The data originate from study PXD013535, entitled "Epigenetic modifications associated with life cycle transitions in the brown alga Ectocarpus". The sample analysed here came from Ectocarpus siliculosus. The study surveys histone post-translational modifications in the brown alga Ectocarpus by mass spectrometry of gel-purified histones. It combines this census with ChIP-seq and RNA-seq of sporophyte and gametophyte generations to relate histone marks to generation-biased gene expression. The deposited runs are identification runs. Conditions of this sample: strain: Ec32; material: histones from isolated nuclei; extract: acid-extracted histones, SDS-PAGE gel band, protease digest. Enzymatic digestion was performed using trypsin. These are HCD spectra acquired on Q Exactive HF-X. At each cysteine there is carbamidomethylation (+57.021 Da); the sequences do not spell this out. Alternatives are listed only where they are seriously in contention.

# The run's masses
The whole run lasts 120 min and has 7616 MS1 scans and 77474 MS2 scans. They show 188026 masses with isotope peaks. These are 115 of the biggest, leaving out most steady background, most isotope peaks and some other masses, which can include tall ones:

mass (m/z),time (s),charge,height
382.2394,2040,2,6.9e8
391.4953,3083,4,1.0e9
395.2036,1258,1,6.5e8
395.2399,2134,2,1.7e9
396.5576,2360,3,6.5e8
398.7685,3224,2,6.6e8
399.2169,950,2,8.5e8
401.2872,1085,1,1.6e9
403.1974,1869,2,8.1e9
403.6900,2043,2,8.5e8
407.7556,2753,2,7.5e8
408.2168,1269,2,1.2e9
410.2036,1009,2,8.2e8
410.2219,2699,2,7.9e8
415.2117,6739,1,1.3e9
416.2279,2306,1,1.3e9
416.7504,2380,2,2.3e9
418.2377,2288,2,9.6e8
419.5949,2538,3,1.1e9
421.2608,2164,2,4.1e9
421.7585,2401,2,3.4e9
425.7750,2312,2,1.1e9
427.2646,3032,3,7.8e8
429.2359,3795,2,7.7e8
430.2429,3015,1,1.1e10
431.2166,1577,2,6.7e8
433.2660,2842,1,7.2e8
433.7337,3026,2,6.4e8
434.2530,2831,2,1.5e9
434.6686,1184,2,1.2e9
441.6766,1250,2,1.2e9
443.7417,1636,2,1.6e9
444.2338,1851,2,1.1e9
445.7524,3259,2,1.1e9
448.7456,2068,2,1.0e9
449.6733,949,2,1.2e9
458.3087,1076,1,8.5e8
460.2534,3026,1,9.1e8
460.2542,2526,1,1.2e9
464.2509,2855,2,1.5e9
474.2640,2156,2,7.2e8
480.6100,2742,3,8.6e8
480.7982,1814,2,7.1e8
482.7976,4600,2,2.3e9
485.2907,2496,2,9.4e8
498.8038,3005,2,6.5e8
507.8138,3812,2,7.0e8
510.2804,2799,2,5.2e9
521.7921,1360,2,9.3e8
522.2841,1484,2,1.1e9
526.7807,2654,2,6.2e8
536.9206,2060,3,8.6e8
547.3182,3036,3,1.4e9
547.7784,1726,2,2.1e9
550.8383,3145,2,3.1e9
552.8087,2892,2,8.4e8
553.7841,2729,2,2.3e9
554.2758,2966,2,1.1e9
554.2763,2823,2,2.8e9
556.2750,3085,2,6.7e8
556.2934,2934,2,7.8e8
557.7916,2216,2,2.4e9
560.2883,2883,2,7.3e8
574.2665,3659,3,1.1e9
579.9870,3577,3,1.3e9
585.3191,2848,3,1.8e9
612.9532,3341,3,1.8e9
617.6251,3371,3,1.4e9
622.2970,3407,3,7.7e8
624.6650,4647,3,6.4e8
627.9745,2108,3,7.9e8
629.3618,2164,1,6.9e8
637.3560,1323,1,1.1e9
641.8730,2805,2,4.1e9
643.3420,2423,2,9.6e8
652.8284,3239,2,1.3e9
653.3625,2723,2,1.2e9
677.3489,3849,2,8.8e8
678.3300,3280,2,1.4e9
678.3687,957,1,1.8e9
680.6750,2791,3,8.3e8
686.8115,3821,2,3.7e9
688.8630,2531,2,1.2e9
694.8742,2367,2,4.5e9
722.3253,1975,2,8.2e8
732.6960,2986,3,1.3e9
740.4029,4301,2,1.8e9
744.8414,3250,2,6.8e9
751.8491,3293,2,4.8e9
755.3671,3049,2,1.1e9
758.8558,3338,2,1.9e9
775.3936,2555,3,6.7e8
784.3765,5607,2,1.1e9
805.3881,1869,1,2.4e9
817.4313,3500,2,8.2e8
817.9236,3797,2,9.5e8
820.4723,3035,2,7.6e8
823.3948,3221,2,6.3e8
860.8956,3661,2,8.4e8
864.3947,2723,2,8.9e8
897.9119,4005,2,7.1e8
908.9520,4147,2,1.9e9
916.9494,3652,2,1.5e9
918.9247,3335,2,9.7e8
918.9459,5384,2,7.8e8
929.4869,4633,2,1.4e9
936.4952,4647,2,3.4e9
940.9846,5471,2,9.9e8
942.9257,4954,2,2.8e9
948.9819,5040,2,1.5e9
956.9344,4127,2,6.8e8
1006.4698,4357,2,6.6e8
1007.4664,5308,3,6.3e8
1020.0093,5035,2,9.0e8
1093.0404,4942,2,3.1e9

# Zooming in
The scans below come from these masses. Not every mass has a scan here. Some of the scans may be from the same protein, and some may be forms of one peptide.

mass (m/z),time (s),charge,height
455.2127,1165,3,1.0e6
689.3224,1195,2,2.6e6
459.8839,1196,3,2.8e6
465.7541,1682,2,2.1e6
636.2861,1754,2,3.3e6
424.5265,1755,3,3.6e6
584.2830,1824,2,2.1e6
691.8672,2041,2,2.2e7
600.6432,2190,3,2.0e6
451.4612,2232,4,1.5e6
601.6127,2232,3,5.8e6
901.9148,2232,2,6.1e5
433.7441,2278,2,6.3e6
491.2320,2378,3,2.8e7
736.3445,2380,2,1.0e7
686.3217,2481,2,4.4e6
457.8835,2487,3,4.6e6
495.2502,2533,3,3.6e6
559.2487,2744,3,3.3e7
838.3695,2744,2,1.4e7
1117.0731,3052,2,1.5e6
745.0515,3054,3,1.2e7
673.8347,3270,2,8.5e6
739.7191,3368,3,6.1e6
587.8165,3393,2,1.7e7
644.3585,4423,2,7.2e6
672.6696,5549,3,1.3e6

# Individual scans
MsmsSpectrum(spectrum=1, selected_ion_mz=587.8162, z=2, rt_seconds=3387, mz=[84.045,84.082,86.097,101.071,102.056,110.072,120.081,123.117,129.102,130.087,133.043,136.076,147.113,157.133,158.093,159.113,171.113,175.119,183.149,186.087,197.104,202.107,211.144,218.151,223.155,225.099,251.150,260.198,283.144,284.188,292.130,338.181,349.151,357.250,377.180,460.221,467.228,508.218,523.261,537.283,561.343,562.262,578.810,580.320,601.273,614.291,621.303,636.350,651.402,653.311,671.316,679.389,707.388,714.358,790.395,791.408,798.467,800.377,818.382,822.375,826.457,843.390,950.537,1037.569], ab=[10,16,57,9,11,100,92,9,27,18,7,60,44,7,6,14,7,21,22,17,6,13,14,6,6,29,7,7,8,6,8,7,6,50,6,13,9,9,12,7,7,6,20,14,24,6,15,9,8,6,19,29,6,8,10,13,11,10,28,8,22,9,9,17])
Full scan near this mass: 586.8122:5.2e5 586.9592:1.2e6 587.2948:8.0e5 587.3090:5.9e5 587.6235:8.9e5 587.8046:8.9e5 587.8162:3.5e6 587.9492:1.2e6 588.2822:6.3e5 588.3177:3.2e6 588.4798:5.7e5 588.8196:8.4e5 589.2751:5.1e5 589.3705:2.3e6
Assignment: HSEFIGFPIK - very high, 99%
Annotation:
110.072: H immonium
120.081: F immonium
86.097: L/I immonium
357.250: y3
147.113: y1
225.099: b2
818.382: b7
129.102: y1-H2O
183.149: internal PI-CO
578.810: parent-H2O++
671.316: b6
130.087: y1-NH3
1037.569: y9
84.082: K-NH3 immonium
211.144: internal PI
102.056: E immonium
84.045: E-H2O immonium
800.377: b7-H2O
790.395: a7
950.537: y8
260.198: y2
561.343: y5
171.113: internal IG
614.291: b5
653.311: b6-H2O
197.104: a2
Probable co-eluting peptide: HISAGGLATCGILMSDR [z=3] - y1 175.119, b2 251.150, b3 338.181, y3 377.180, y4 508.218, b6 523.261, y5 621.303, b7 636.350, b8 707.388, y7 791.408

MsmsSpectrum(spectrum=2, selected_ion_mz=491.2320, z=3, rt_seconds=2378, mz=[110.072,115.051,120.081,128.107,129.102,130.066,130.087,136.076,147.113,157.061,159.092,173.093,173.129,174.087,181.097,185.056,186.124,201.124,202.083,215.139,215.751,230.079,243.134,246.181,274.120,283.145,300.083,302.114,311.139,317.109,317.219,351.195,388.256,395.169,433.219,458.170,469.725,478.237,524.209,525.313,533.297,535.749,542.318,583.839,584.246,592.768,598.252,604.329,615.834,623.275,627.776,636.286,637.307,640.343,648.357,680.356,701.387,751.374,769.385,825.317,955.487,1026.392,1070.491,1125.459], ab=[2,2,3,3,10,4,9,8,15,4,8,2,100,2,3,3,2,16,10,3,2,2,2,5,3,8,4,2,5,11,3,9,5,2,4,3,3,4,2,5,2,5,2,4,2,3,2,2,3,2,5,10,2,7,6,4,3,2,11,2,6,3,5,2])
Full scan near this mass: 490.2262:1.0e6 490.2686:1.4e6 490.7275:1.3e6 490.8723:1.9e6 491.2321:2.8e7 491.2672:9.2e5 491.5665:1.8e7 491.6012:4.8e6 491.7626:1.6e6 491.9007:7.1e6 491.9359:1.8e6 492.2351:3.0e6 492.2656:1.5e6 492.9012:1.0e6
Assignment: SLSNDWEDHAAVK - very high, 99%
Annotation:
173.129: a2
201.124: b2
147.113: y1
769.385: y7
317.109: internal SND
636.286: y11++
202.083: internal SN
129.102: y1-H2O
130.087: y1-NH3
159.092: W immonium
640.343: y6
627.776: y11-NH3++
525.313: y5
1070.491: y9
388.256: y4
246.181: y2
535.749: y9++
478.237: y8++
317.219: y3
592.768: y10++
274.120: internal DW-CO
469.725: y8-NH3++
110.072: H immonium
230.079: internal ND
174.087: internal SN-CO
751.374: y7-H2O
302.114: internal DW
395.169: internal DHAA

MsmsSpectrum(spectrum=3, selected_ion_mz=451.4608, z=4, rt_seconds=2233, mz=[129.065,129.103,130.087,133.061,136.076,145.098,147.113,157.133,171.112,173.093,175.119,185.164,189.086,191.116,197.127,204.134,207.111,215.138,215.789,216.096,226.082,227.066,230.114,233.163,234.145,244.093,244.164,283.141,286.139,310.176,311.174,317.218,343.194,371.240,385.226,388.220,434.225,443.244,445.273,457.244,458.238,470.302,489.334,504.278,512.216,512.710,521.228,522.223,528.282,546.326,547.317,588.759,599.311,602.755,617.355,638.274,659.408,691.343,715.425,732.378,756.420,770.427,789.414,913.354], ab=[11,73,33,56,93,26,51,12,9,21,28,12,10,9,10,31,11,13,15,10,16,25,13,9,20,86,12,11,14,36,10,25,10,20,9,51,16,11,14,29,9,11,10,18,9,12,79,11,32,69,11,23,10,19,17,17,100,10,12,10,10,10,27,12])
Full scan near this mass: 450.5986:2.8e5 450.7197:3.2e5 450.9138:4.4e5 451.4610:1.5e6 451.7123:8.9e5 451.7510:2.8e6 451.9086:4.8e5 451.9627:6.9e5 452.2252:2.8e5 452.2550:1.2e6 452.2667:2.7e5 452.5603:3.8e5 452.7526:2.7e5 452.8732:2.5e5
Assignment: KSEEVTHDDYAAFYK - very high, 99%
Annotation:
136.076: Y immonium
521.228: b9++
129.103: y1-H2O
147.113: y1
310.176: y2
130.087: y1-NH3
528.282: y4
457.244: y3
173.093: b3++
602.755: b10++
638.274: b11++
512.710: b9-NH3++
599.311: y5
512.216: b9-H2O++

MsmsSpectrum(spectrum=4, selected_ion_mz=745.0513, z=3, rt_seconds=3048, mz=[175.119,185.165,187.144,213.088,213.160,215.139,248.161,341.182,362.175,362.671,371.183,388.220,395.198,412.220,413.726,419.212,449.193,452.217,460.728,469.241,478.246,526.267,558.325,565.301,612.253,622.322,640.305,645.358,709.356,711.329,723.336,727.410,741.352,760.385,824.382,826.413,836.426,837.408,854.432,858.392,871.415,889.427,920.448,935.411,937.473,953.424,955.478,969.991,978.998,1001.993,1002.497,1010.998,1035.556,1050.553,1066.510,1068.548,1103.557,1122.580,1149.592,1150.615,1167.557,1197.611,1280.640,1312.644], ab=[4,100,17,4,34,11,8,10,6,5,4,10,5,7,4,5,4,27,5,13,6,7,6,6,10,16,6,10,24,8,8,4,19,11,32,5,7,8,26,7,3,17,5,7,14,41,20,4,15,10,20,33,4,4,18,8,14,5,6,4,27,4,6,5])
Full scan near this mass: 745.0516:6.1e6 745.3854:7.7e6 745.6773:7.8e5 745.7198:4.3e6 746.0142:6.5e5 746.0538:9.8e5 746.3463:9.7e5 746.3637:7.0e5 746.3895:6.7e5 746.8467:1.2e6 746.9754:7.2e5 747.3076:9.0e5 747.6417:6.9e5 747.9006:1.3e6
Assignment: VIPDKANNTLTIEDSGIGM[Oxidation]TK - very high, 99%
Annotation:
185.165: a2
953.424: y9
213.160: b2
1010.998: y19++
824.382: y8
1167.557: y11
452.217: y4
709.356: y7
1002.497: y19-H2O++ iso1
1066.510: y10
889.427: y9-CH4SO
187.144: internal TL-CO
622.322: y6
978.998: y19-CH4SO++
1103.557: y11-CH4SO
215.139: internal TL
760.385: y8-CH4SO
388.220: y4-CH4SO
645.358: y7-CH4SO
1001.993: y19-H2O++
341.182: internal PDK
248.161: y2
412.220: internal PDKA
935.411: y9-H2O
558.325: y6-CH4SO
1280.640: y12
565.301: y5
640.305: internal PDKANN
395.198: y3
826.413: b16-NH3++
213.088: internal PD
1150.615: b11-NH3

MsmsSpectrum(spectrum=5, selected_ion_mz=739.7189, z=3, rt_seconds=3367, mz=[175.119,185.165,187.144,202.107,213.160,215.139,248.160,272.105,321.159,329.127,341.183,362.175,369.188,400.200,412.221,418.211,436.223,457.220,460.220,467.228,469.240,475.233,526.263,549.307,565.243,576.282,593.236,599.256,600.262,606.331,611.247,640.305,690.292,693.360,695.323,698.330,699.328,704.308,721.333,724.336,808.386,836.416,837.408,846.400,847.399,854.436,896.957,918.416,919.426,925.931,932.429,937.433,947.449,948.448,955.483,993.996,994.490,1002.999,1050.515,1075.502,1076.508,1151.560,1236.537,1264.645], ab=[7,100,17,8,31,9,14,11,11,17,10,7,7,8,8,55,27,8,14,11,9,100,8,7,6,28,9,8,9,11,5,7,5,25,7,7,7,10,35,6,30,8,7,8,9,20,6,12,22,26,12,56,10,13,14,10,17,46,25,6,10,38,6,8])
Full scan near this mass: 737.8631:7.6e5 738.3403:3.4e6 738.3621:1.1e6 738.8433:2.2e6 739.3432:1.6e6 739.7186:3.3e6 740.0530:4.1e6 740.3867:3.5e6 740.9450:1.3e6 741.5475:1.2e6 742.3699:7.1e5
Against scan 4, this peptide measures about 16.00 Da lighter. The peaks in common include that scan's b2 and y2. Shifted by that mass: scan 4's y4 to 436.223, y5 to 549.307, y6 to 606.331, y7 to 693.360, y8 to 808.386.
Assignment: VIPDKANNTLTIEDSGIGMTK - very high, 99%
Annotation:
185.165: a2
937.433: y9
418.211: y4-H2O
1002.999: y19++
1151.560: y11
213.160: b2
808.386: y8
576.282: y11++
436.223: y4
693.360: y7
1050.515: y10
919.426: y9-H2O
994.490: y19-NH3++
187.144: internal TL-CO
248.160: y2
606.331: y6
341.183: internal PDK
993.996: y19-H2O++
215.139: internal TL
1264.645: y12
412.221: internal PDKA
526.263: internal PDKAN
640.305: internal PDKANN
549.307: y5
362.175: y3-NH3
896.957: y17++

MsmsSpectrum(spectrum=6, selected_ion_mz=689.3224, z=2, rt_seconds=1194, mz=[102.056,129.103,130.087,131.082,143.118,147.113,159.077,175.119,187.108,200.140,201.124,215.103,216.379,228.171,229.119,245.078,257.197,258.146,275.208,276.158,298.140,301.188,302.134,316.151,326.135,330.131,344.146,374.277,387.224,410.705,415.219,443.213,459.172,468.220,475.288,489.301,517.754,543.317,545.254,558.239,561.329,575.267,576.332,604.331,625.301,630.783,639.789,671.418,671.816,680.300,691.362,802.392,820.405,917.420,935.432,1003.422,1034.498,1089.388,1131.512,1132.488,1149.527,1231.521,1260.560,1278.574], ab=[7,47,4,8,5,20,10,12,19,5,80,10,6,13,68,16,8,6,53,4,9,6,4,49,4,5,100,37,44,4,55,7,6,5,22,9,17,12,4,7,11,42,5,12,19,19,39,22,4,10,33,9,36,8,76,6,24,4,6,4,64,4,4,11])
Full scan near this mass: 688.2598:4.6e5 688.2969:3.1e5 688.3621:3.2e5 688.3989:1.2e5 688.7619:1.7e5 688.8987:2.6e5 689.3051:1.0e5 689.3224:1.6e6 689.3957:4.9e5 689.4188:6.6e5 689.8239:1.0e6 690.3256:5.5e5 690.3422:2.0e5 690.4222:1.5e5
Assignment: VEDVDESEGK[Methyl]EK - high, 85% / something unlisted - very low, 15%
Annotation:
344.146: b3
201.124: a2
935.432: y8
229.119: b2
1149.527: y10
415.219: a4
316.151: a3
129.103: y1-H2O
575.267: y10++
639.789: y11++
820.405: y7
691.362: y6
1034.498: y9
475.288: y4
147.113: y1
630.783: y11-H2O++
187.108: internal DV-CO
517.754: y9++
245.078: internal ED
604.331: y5
1278.574: y11
215.103: internal DV
802.392: y7-H2O
917.420: y8-H2O
558.239: b5
102.056: E immonium
443.213: b4
1131.512: y10-H2O
258.146: y2-H2O
459.172: internal EDVD
330.131: internal DVD
200.140: internal GK[Methyl]
468.220: y8++
276.158: y2
130.087: y1-NH3
326.135: b3-H2O
410.705: y7++
1260.560: y11-H2O

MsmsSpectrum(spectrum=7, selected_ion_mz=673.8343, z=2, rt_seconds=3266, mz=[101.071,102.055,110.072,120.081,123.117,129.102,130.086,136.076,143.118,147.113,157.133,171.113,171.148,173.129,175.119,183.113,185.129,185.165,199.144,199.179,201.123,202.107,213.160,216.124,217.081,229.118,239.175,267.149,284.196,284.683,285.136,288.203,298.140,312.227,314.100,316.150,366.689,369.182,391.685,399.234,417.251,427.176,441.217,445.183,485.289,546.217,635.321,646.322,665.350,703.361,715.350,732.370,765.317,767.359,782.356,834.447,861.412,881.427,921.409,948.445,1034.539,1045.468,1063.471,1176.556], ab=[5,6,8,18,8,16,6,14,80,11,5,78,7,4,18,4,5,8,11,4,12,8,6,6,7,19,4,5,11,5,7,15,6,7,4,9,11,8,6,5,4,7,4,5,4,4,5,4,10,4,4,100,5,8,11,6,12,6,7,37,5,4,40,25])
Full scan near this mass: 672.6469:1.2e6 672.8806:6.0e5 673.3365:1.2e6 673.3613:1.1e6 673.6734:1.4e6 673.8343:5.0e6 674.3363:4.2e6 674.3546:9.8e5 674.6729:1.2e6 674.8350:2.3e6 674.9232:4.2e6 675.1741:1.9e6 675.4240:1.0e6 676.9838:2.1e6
Assignment: AVLDSEPSMEIR - very high, 99%
Annotation:
732.370: y6
143.118: a2
171.113: b2
1063.471: y9
948.445: y8
1176.556: y10
229.118: internal LD
175.119: y1
288.203: y2
861.412: y7
201.123: internal LD-CO
284.196: b3
366.689: y6++
316.150: internal LDS
185.165: internal VL-CO
217.081: internal SE
298.140: internal LDS-H2O
102.055: E immonium
213.160: internal VL
635.321: y5
399.234: y3-H2O
715.350: y6-NH3
1045.468: y9-H2O

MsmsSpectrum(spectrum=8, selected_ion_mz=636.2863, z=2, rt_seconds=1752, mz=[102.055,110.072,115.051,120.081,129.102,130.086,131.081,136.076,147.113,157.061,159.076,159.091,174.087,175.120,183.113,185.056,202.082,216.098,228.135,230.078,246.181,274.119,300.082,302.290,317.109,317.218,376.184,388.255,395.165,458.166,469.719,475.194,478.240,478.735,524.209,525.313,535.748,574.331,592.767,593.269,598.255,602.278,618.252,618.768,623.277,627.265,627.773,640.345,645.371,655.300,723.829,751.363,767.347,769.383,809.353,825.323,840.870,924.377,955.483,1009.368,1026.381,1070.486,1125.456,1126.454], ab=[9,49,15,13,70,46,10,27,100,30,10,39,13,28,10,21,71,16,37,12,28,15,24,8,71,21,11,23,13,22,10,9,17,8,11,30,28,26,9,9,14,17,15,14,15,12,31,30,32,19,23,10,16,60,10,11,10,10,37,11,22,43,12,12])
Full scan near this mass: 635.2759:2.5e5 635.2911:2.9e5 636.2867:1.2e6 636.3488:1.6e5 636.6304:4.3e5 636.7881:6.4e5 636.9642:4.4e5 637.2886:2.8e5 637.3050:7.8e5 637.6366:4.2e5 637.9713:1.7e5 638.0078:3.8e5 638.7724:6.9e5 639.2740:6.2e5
Compared with scan 2, this peptide measures about 200.12 Da lighter. The peaks in common include that scan's y4, y5, y6, y7, y8++, y9, y9++ and y10++.
Assignment: SNDWEDHAAVK - very high, 99%
Annotation:
147.113: y1
202.082: b2
317.109: b3
129.102: y1-H2O
769.383: y7
110.072: H immonium
130.086: y1-NH3
1070.486: y9
159.091: W immonium
627.773: parent-NH3++
640.345: y6
525.313: y5
535.748: y9++
246.181: y2
300.082: b3-NH3
388.255: y4
1026.381: b9
185.056: b2-NH3
317.218: y3
478.240: y8++
174.087: a2
395.165: internal DHAA
230.078: internal ND
1126.454: b10 iso1
1125.456: b10
1009.368: b9-NH3
469.719: y8-NH3++
593.269: y10++ iso1
102.055: E immonium
592.767: y10++

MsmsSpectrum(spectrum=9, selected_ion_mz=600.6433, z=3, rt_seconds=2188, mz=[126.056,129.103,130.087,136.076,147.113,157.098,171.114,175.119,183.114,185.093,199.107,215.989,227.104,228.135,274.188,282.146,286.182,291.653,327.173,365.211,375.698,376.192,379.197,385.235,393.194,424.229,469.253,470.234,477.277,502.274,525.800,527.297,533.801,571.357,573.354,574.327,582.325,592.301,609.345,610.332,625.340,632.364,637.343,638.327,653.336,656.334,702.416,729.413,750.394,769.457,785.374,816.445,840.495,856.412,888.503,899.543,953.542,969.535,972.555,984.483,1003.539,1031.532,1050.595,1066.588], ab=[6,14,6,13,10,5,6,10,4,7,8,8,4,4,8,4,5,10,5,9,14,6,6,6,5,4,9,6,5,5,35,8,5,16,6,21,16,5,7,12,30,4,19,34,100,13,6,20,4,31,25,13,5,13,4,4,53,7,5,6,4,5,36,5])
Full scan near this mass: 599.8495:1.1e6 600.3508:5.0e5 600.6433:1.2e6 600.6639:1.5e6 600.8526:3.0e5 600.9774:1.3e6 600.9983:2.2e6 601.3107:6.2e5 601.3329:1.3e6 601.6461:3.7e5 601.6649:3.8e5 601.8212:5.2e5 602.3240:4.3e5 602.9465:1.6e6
Assignment: GRIEAEEAQSPEATALK - very high, 99%
Annotation:
638.327: b6-H2O
785.374: b7
729.413: y7
129.103: y1-H2O
816.445: y8
656.334: b6
856.412: b8
147.113: y1
365.211: y7++
527.297: b5
130.087: y1-NH3
984.483: b9
393.194: b7++
632.364: y6

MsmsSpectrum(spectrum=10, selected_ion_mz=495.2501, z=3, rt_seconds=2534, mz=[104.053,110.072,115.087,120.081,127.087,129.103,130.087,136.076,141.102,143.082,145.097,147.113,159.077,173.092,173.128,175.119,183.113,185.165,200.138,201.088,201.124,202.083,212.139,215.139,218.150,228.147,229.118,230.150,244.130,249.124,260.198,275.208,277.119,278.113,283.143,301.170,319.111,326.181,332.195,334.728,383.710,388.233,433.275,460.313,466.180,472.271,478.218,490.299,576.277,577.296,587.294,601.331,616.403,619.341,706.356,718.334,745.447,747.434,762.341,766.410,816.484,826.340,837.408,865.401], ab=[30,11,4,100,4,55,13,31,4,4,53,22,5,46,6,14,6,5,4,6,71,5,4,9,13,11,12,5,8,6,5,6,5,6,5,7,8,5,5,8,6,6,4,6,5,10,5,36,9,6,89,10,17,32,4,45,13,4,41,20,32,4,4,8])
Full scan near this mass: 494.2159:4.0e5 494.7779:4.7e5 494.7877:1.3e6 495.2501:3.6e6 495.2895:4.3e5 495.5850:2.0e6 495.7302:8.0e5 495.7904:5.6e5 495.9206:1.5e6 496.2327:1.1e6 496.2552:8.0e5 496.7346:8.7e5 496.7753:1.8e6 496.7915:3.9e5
Assignment: RAPFDMFEGGTKK - very high, 99%
Annotation:
120.081: F immonium
587.294: b5
129.103: y1-H2O
718.334: b6
490.299: y5
619.341: y6
104.053: M immonium
147.113: y1
766.410: y7
130.087: y1-NH3
228.147: b2
472.271: b4
601.331: y6-H2O
865.401: b7
301.170: y6-H2O++
275.208: y2
383.710: y7++
249.124: internal FE-CO
230.150: internal TK
277.119: internal FE
159.077: internal GT
433.275: y4
837.408: a7
212.139: internal TK-H2O

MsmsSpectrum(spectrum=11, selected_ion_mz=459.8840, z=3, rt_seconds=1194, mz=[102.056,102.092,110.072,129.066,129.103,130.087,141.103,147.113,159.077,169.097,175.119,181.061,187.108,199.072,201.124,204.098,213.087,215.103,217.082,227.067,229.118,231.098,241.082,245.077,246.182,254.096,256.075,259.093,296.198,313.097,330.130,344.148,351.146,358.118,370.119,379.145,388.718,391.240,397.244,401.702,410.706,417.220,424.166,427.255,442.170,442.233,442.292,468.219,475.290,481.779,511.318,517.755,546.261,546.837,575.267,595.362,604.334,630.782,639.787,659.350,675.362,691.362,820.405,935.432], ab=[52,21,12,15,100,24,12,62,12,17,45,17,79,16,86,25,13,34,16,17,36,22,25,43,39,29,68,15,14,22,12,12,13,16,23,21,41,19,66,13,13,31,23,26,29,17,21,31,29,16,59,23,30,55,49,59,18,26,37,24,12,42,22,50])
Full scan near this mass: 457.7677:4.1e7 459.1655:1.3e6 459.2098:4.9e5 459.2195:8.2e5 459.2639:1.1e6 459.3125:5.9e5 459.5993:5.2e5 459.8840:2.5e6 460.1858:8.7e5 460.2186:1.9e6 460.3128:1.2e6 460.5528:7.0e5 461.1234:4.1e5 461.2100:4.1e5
The same neutral mass as scan 6, at another charge and at about the same time. Recurring here: scan 6's y6, y7, y7++, y8, y8++, y9++, y10++ and y11++.
Assignment: VEDVDESEGK[Methyl]EK - low, 60% / VEDVDESEGKE[Methyl]K - very low, 30% / something unlisted - very low, 10%
Localization is not certain.
Annotation for the first candidate:
129.103: y1-H2O
201.124: a2
147.113: y1
102.056: E immonium
935.432: y8
575.267: y10++
691.362: y6
639.787: y11++
229.118: b2
468.219: y8++
475.290: y4
630.782: y11-H2O++
130.087: y1-NH3
517.755: y9++
820.405: y7
604.334: y5
410.706: y7++
401.702: y7-H2O++
344.148: b3
330.130: internal DVD

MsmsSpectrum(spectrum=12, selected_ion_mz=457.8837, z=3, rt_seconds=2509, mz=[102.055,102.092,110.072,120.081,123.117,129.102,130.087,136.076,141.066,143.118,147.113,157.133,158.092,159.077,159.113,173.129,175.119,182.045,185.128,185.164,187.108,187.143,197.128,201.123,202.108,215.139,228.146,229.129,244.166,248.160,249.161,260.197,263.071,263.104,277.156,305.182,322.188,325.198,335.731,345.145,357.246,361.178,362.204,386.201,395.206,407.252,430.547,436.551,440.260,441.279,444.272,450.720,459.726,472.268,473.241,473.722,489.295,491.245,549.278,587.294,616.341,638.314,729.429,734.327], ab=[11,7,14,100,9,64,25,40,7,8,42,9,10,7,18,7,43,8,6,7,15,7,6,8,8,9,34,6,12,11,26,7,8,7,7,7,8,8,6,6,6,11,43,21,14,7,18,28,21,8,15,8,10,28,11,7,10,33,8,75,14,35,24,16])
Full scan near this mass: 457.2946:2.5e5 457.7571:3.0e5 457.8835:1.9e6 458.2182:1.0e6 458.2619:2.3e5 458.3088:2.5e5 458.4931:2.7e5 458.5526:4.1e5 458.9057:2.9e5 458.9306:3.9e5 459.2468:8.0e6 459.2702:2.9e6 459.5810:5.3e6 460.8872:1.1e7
Relative to scan 10, the neutral mass is about 112.10 Da lighter. Recurring here: scan 10's b2, b4, b5 and y1.
Assignment: RAPFDM[Oxidation]FEGGTK - very high, 99%
Annotation:
120.081: F immonium
587.294: b5
129.102: y1-H2O
362.204: y4
147.113: y1
638.314: y6
228.146: b2
491.245: y5
472.268: b4
436.551: parent-CH4SO+++
130.087: y1-NH3
734.327: b6
444.272: a4
102.055: E immonium
248.160: y2
263.071: internal DM[Oxidation]
325.198: b3
159.077: internal GT
305.182: y3
263.104: internal FD
141.066: internal GT-H2O

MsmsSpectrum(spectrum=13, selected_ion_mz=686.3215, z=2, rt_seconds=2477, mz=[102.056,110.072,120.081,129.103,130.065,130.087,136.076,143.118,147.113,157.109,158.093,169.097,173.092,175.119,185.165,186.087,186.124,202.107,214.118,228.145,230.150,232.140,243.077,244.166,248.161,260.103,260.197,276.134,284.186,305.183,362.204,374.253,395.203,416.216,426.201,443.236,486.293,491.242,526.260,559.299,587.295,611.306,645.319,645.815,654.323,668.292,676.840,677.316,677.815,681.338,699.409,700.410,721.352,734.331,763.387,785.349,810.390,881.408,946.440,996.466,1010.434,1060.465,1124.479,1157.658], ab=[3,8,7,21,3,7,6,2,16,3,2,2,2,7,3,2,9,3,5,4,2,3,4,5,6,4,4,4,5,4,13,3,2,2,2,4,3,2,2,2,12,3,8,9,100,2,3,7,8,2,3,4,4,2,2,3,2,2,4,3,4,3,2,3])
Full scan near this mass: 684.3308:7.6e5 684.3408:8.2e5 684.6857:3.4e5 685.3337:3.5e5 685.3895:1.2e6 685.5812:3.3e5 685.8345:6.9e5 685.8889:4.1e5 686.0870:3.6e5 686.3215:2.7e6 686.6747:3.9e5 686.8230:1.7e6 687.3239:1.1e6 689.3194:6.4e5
The same neutral mass as scan 12, at another charge. Shared peaks include scan 12's b2, b5, b6, y1, y2, y3, y4 and y5.
Assignment: RAPFDM[Oxidation]FEGGTK - very high, 99%
Annotation:
654.323: parent-CH4SO++
129.103: y1-H2O
147.113: y1
362.204: y4
587.295: b5
677.815: parent-NH3++
130.087: y1-NH3
677.316: parent-H2O++
120.081: F immonium
248.161: y2
721.352: y7-CH4SO
946.440: b8-CH4SO
1010.434: b8
305.183: y3
228.145: b2
102.056: E immonium
785.349: y7
491.242: y5
881.408: b7
230.150: y2-H2O
1124.479: b10
734.331: b6
559.299: a5

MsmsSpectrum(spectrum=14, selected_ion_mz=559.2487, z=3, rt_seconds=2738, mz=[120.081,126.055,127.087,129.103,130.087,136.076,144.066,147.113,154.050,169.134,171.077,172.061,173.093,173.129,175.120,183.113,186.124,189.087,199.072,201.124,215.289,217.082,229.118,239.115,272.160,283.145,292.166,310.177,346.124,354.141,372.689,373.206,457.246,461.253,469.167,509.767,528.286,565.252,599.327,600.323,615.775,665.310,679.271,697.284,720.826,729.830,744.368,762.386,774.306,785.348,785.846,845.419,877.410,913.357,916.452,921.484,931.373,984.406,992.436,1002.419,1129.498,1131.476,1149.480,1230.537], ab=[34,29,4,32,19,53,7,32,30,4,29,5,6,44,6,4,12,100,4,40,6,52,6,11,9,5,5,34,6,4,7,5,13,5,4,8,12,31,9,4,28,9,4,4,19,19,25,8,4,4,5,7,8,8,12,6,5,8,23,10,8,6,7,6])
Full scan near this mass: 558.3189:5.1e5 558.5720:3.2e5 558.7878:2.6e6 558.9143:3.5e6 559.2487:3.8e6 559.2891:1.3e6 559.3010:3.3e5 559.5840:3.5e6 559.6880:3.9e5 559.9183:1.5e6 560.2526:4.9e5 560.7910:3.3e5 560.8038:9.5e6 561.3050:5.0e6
Assignment: SEEVTHDDYAAFYK at M+1 - very high, 99%
Annotation:
189.087: a2
136.076: Y immonium
217.082: b2
173.129: internal VT-CO
201.124: internal VT
120.081: F immonium
310.177: y2
129.103: y1-H2O
147.113: y1
565.252: y9++
615.775: y10++
992.436: y8
130.087: y1-NH3
720.826: y12-H2O++
729.830: y12++
457.246: y3
528.286: y4
239.115: internal TH
665.310: y11++
1129.498: y9
913.357: b8
762.386: y6
877.410: y7
346.124: b3
229.118: internal EV
1230.537: y10
785.846: y13-NH3++
292.166: y2-H2O
785.348: y13-H2O++
183.113: internal VT-H2O
469.167: internal THDD
354.141: internal THD
199.072: b2-H2O

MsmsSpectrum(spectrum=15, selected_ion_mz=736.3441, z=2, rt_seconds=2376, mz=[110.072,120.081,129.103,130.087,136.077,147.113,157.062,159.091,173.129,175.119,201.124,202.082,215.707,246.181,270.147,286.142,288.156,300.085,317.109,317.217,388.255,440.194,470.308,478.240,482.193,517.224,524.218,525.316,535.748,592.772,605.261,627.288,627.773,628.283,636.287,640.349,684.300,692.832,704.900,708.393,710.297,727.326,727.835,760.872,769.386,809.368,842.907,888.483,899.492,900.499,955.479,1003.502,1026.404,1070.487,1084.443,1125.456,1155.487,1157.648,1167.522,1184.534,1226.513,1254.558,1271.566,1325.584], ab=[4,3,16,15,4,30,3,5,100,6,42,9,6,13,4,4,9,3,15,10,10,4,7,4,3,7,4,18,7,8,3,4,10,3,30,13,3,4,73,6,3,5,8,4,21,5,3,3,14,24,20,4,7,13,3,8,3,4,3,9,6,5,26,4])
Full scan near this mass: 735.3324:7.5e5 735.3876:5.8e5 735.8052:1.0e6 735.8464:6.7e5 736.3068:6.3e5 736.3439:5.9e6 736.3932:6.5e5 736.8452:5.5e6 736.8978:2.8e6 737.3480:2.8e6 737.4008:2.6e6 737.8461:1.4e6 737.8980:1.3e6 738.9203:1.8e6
Same neutral mass as scan 2, in a different charge state and at about the same time. Recurring here: that scan's y5, y6, y7, y8++, y9, y9++, y10++ and y11++.
Assignment: SLSNDWEDHAAVK - very high, 99%
Annotation:
173.129: a2
201.124: b2
147.113: y1
636.287: y11++
1271.566: y11
769.386: y7
955.479: y8
525.316: y5
129.103: y1-H2O
317.109: internal SND
130.087: y1-NH3
1070.487: y9
640.349: y6
246.181: y2
317.217: y3
627.773: y11-NH3++
388.255: y4
1184.534: y10
288.156: b3
202.082: internal SN
727.835: parent-NH3++
592.772: y10++
517.224: b5
535.748: y9++
1226.513: b11
727.326: parent-H2O++
159.091: W immonium
1254.558: y11-NH3
627.288: y11-H2O++
478.240: y8++
110.072: H immonium
692.832: y12++
270.147: b3-H2O
1325.584: b12
1155.487: b10
1167.522: y10-NH3
1084.443: b9

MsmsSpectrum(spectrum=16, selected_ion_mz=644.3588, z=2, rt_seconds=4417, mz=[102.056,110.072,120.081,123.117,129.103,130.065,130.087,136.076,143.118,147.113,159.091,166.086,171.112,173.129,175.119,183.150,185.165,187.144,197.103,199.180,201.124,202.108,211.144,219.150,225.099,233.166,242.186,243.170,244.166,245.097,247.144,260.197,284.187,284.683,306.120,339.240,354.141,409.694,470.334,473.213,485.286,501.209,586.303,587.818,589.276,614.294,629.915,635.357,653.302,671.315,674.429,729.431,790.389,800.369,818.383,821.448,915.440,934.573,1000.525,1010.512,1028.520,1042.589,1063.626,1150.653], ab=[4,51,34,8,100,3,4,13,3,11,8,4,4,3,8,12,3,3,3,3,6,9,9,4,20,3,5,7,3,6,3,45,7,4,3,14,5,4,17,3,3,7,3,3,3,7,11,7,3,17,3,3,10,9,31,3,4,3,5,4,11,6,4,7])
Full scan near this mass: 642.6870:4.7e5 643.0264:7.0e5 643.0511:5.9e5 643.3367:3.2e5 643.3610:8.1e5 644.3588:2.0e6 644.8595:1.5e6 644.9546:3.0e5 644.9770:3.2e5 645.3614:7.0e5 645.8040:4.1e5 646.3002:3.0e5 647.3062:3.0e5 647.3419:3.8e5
Compared with scan 1, this peptide measures about 113.09 Da heavier. Recurring here: that scan's b2, b5, b6 and b7. Moved by the same mass: scan 1's y1 to 260.197 (y2 here), y3 to 470.334 (y4 here), y5 to 674.429 (y6 here), y8 to 1063.626 (y9 here), y9 to 1150.653 (y10 here).
Assignment: HSEFIGFPIKL - very high, 99%
Annotation:
110.072: H immonium
260.197: y2
120.081: F immonium
818.383: b7
225.099: b2
470.334: y4
671.315: b6
339.240: internal PIK
183.150: internal PI-CO
1028.520: b9
790.389: a7
211.144: internal PI
800.369: b7-H2O
501.209: b4
614.294: b5
635.357: parent-H2O++
1150.653: y10
243.170: y2-NH3
242.186: y2-H2O
354.141: b3
1000.525: a9
102.056: E immonium
171.112: internal IG
409.694: b7++
1063.626: y9
1010.512: b9-H2O
915.440: b8
653.302: b6-H2O
674.429: y6
586.303: a5
197.103: a2
143.118: internal IG-CO
473.213: a4
934.573: y8

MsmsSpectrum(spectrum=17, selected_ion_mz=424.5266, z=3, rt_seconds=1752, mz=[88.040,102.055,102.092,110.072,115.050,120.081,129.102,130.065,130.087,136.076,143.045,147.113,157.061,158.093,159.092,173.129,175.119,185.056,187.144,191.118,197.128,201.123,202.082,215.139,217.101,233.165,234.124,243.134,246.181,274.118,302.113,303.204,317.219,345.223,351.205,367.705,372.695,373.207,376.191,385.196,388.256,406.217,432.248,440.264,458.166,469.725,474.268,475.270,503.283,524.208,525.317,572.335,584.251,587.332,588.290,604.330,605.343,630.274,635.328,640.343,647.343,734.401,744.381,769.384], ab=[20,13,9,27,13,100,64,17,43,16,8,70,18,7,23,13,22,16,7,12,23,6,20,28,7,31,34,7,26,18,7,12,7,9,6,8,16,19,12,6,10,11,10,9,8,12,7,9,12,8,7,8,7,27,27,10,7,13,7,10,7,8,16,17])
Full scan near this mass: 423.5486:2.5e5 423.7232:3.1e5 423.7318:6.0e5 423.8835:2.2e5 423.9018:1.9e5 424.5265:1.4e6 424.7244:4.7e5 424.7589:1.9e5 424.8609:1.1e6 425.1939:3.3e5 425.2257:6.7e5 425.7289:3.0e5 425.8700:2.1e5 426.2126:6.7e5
The same neutral mass as scan 8, in a different charge state and at about the same time. Shared peaks include that scan's b2, y1, y2, y3, y4, y5, y6 and y7.
Assignment: SNDWEDHAAVK - very high, 99%
Annotation:
147.113: y1
129.102: y1-H2O
130.087: y1-NH3
110.072: H immonium
246.181: y2
159.092: W immonium
202.082: b2
88.040: D immonium
769.384: y7
185.056: b2-NH3
102.055: E immonium
469.725: y8-NH3++
376.191: y7-H2O++
388.256: y4
640.343: y6
317.219: y3
584.251: y10-NH3++
525.317: y5
385.196: y7++

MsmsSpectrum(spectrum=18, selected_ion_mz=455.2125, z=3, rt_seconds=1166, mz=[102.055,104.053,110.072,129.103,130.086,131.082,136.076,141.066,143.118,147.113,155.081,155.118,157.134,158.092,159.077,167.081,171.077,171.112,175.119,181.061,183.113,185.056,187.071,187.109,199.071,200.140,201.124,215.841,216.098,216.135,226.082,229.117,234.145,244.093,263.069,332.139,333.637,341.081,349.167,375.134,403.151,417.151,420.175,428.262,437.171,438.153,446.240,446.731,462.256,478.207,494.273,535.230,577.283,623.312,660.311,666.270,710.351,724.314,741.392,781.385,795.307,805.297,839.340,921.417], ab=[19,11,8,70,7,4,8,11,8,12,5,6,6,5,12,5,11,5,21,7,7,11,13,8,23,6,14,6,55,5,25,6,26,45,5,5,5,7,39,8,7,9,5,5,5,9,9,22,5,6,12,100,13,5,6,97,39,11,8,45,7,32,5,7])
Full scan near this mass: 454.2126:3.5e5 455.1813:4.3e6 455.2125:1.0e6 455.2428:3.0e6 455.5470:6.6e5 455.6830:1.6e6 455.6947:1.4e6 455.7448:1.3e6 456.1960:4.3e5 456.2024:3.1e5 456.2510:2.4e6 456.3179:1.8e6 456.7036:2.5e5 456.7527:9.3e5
Assignment: VEDVDESEGKEK - low, 45% / something unlisted - low, 55%
Annotation:
129.103: y1-H2O
102.055: E immonium
201.124: a2
147.113: y1
130.086: y1-NH3
921.417: y8
229.117: b2
660.311: y6-NH3
Probable co-eluting peptide: ADM[Oxidation]DIDSK [z=2] - b2 187.071, y2 234.145, y4 462.256, y5 577.283, y6 724.314, y7 839.340

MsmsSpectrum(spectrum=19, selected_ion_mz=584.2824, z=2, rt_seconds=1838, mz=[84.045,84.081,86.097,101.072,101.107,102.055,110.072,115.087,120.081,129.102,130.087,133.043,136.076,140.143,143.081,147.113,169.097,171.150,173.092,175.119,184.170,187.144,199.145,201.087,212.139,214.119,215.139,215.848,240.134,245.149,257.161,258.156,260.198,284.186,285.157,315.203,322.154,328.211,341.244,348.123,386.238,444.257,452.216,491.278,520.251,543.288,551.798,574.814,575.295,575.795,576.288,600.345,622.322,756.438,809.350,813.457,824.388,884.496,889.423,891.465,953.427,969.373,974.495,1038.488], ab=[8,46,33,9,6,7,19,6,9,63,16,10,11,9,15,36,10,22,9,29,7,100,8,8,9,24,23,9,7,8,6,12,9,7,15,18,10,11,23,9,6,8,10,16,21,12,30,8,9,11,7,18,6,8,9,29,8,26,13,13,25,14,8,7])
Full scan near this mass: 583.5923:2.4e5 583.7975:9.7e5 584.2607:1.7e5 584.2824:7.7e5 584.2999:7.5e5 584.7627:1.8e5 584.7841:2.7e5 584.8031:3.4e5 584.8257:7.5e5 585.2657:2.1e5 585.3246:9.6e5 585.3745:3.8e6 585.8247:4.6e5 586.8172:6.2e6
Compared with scan 4, the neutral mass is about 1065.58 Da lighter. Shared peaks include that scan's y4, y6, y8 and y9.
Assignment: TIEDSGIGM[Oxidation]TK - very high, 99%
Annotation:
187.144: a2
129.102: y1-H2O
84.081: K-NH3 immonium
147.113: y1
86.097: L/I immonium
953.427: y9
215.139: b2
130.087: y1-NH3
889.423: y9-CH4SO
452.216: y4
824.388: y8
84.045: E-H2O immonium
102.055: E immonium
101.107: K immonium
622.322: y6

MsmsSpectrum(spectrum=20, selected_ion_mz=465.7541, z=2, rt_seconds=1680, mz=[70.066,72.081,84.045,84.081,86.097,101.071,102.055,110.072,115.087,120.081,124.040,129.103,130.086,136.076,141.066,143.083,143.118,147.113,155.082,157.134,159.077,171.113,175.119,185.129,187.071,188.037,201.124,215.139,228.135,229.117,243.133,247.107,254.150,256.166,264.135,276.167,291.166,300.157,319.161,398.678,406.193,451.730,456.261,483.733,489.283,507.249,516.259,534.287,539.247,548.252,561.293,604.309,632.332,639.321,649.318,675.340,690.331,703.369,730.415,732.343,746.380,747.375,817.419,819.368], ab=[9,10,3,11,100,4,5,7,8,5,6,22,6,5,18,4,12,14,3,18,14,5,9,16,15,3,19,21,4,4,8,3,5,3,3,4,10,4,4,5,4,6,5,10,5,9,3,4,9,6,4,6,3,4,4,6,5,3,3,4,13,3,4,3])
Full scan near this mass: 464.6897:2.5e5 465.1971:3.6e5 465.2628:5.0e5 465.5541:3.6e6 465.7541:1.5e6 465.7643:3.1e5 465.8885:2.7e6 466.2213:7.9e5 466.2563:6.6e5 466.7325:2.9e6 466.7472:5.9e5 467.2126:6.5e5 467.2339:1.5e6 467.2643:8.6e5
Assignment: LAAADSNLR - high, 90%
Annotation:
86.097: L/I immonium
157.134: a2
185.129: b2
746.380: y7
175.119: y1
675.340: y6
604.309: y5
489.283: y4
817.419: y8
256.166: b3

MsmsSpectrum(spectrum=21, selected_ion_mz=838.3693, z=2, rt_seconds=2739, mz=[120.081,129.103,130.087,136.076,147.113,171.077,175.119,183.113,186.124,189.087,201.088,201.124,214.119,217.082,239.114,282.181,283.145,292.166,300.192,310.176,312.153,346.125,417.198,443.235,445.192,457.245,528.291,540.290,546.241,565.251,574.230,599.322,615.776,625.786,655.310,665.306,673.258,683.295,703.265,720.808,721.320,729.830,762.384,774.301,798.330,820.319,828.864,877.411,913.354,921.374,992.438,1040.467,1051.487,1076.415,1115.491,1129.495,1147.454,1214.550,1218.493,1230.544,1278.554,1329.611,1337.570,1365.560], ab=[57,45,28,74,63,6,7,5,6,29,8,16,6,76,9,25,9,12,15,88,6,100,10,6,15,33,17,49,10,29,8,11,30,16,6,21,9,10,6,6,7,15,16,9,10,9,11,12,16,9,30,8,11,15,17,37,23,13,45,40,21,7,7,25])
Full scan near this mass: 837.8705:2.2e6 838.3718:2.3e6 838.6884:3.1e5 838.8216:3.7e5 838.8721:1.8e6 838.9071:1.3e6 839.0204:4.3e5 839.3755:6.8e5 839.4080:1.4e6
Assignment: SEEVTHDDYAAFYK at M+1 - very high, 99%
Annotation:
346.125: b3
310.176: y2
217.082: b2
136.076: Y immonium
147.113: y1
120.081: F immonium
1218.493: b11
129.103: y1-H2O
1230.544: y10
1129.495: y9
457.245: y3
992.438: y8
615.776: y10++
189.087: a2
565.251: y9++
130.087: y1-NH3
1365.560: b12
1147.454: b10
665.306: y11++
762.384: y6
201.124: internal VT
913.354: b8
1076.415: b9
445.192: b4
729.830: y12++
877.411: y7
292.166: y2-H2O
828.864: parent-H2O++
599.322: y5
683.295: b6
798.330: b7
417.198: a4
546.241: b5
239.114: internal TH
574.230: b10++
1337.570: a12
1329.611: y11
721.320: y12-NH3++
183.113: internal VT-H2O

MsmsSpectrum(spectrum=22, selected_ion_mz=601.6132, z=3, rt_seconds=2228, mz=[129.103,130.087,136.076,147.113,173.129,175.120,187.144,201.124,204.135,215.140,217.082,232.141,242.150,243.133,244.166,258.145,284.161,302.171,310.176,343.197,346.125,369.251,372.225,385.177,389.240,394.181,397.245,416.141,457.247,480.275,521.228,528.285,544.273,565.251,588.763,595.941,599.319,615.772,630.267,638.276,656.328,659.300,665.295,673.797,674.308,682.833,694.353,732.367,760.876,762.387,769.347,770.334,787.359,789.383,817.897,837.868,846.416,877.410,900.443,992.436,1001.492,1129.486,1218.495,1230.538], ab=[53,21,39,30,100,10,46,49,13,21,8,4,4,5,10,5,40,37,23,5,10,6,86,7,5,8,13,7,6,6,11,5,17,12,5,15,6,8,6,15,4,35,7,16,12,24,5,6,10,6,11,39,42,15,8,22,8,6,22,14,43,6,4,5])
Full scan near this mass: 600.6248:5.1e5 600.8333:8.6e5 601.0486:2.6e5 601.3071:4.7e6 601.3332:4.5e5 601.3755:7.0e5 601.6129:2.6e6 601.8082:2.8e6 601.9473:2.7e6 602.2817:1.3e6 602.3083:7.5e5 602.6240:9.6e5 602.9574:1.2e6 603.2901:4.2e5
The same neutral mass as scan 3, in a different charge state and at about the same time. The peaks in common include that scan's b9++, b11++, y1, y2, y3, y4 and y5.
Assignment: KSEEVTHDDYAAFYK - very high, 99%
Annotation:
129.103: y1-H2O
136.076: Y immonium
147.113: y1
310.176: y2
837.868: y14++
130.087: y1-NH3
673.797: b12++
638.276: b11++
595.941: parent-NH3+++
992.436: y8
565.251: y9++
521.228: b9++
346.125: internal SEE
615.772: y10++
1129.486: y9
457.247: y3
877.410: y7
599.319: y5
762.387: y6
528.285: y4
1230.538: y10
656.328: b6-H2O
Probable co-eluting peptide: SITIQDGDPAGK [z=2] - b2 201.124, y2 204.135, b3 302.171, y4 372.225, y6 544.273, y7 659.300, y8 787.359, y9 900.443, y10 1001.492

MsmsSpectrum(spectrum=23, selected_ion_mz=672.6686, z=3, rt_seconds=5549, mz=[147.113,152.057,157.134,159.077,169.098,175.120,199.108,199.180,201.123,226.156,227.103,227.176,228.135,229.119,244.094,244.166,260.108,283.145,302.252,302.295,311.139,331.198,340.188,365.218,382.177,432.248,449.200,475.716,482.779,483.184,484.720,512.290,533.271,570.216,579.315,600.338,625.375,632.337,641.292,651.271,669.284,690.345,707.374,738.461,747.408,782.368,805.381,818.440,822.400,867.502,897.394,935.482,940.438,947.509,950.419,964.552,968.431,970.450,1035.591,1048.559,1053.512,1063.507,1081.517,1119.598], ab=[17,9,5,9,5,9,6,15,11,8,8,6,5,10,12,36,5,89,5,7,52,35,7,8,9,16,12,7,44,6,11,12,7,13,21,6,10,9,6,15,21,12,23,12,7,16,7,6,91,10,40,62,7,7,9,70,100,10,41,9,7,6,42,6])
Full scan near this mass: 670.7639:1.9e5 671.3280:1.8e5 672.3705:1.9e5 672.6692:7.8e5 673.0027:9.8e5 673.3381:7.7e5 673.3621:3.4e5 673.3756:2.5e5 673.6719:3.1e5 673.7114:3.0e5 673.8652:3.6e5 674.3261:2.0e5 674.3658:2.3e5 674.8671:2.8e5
Assignment: SEEHSVLDALIDQFTSPK - very high, 99%
Annotation:
968.431: b9
822.400: y7
935.482: y8
1081.517: b10
897.394: b8
244.166: y2
331.198: y3
707.374: y6
579.315: y5
669.284: b6
147.113: y1
432.248: y4
782.368: b7
651.271: b6-H2O
199.180: internal LI-CO
570.216: b5
690.345: y6-NH3
449.200: b8++
244.094: internal DQ
484.720: b9++
201.123: internal LD-CO
229.119: internal LD
950.419: b9-H2O
1048.559: y9
226.156: y2-H2O
940.438: a9
475.716: b9-H2O++
805.381: y7-NH3
483.184: b4
1063.507: b10-H2O
1119.598: y10
641.292: a6
227.176: internal LI

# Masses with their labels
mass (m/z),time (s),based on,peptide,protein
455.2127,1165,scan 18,VEDVDESEGKEK (only a guess),"HSP2, if the peptide is right"
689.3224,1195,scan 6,VEDVDESEGK[Methyl]EK,HSP2
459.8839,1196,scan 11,VEDVDESEGK[Methyl]EK (site uncertain),HSP2
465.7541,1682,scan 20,LAAADSNLR,Uncharacterized protein (D7G4S1)
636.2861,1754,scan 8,SNDWEDHAAVK,HSP2
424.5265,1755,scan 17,SNDWEDHAAVK,HSP2
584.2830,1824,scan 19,TIEDSGIGM[Oxidation]TK,HSP2
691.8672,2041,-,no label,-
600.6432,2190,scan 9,GRIEAEEAQSPEATALK,Uncharacterized protein (D7G4S1)
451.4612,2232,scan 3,KSEEVTHDDYAAFYK,HSP2
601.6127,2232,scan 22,KSEEVTHDDYAAFYK,HSP2
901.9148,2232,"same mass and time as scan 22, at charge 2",KSEEVTHDDYAAFYK,HSP2
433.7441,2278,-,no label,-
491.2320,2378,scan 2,SLSNDWEDHAAVK,HSP2
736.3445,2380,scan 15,SLSNDWEDHAAVK,HSP2
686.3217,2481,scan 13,RAPFDM[Oxidation]FEGGTK,HSP2
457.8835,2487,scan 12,RAPFDM[Oxidation]FEGGTK,HSP2
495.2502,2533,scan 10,RAPFDMFEGGTKK,HSP2
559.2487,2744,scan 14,SEEVTHDDYAAFYK at M+1,HSP2
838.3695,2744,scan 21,SEEVTHDDYAAFYK at M+1,HSP2
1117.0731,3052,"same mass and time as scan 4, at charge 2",VIPDKANNTLTIEDSGIGM[Oxidation]TK,HSP2
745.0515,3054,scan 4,VIPDKANNTLTIEDSGIGM[Oxidation]TK,HSP2
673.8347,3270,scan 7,AVLDSEPSMEIR,HSP2
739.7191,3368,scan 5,VIPDKANNTLTIEDSGIGMTK,HSP2
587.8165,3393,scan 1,HSEFIGFPIK,HSP2
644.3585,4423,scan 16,HSEFIGFPIKL,HSP2
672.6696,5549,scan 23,SEEHSVLDALIDQFTSPK,Uncharacterized protein (D7G4S1)

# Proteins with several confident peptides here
- Scans 1, 2, 3, 4, 5, 6, 7, 8, 10, 11, 12, 13, 14, 15, 16, 17, 19, 21 and 22: 12 peptides of Heat shock protein 90 (HSP2, D7FJU9). These scans cover residues 63-95, 207-217, 245-256, 281-308 and 327-339 of its 713 residues. Scan 18 may belong here too.
- Scans 9, 20 and 23: 3 peptides of Uncharacterized protein (Esi_0058_0041, D7G4S1). These scans cover residues 88-105, 130-146 and 160-168 of its 334 residues.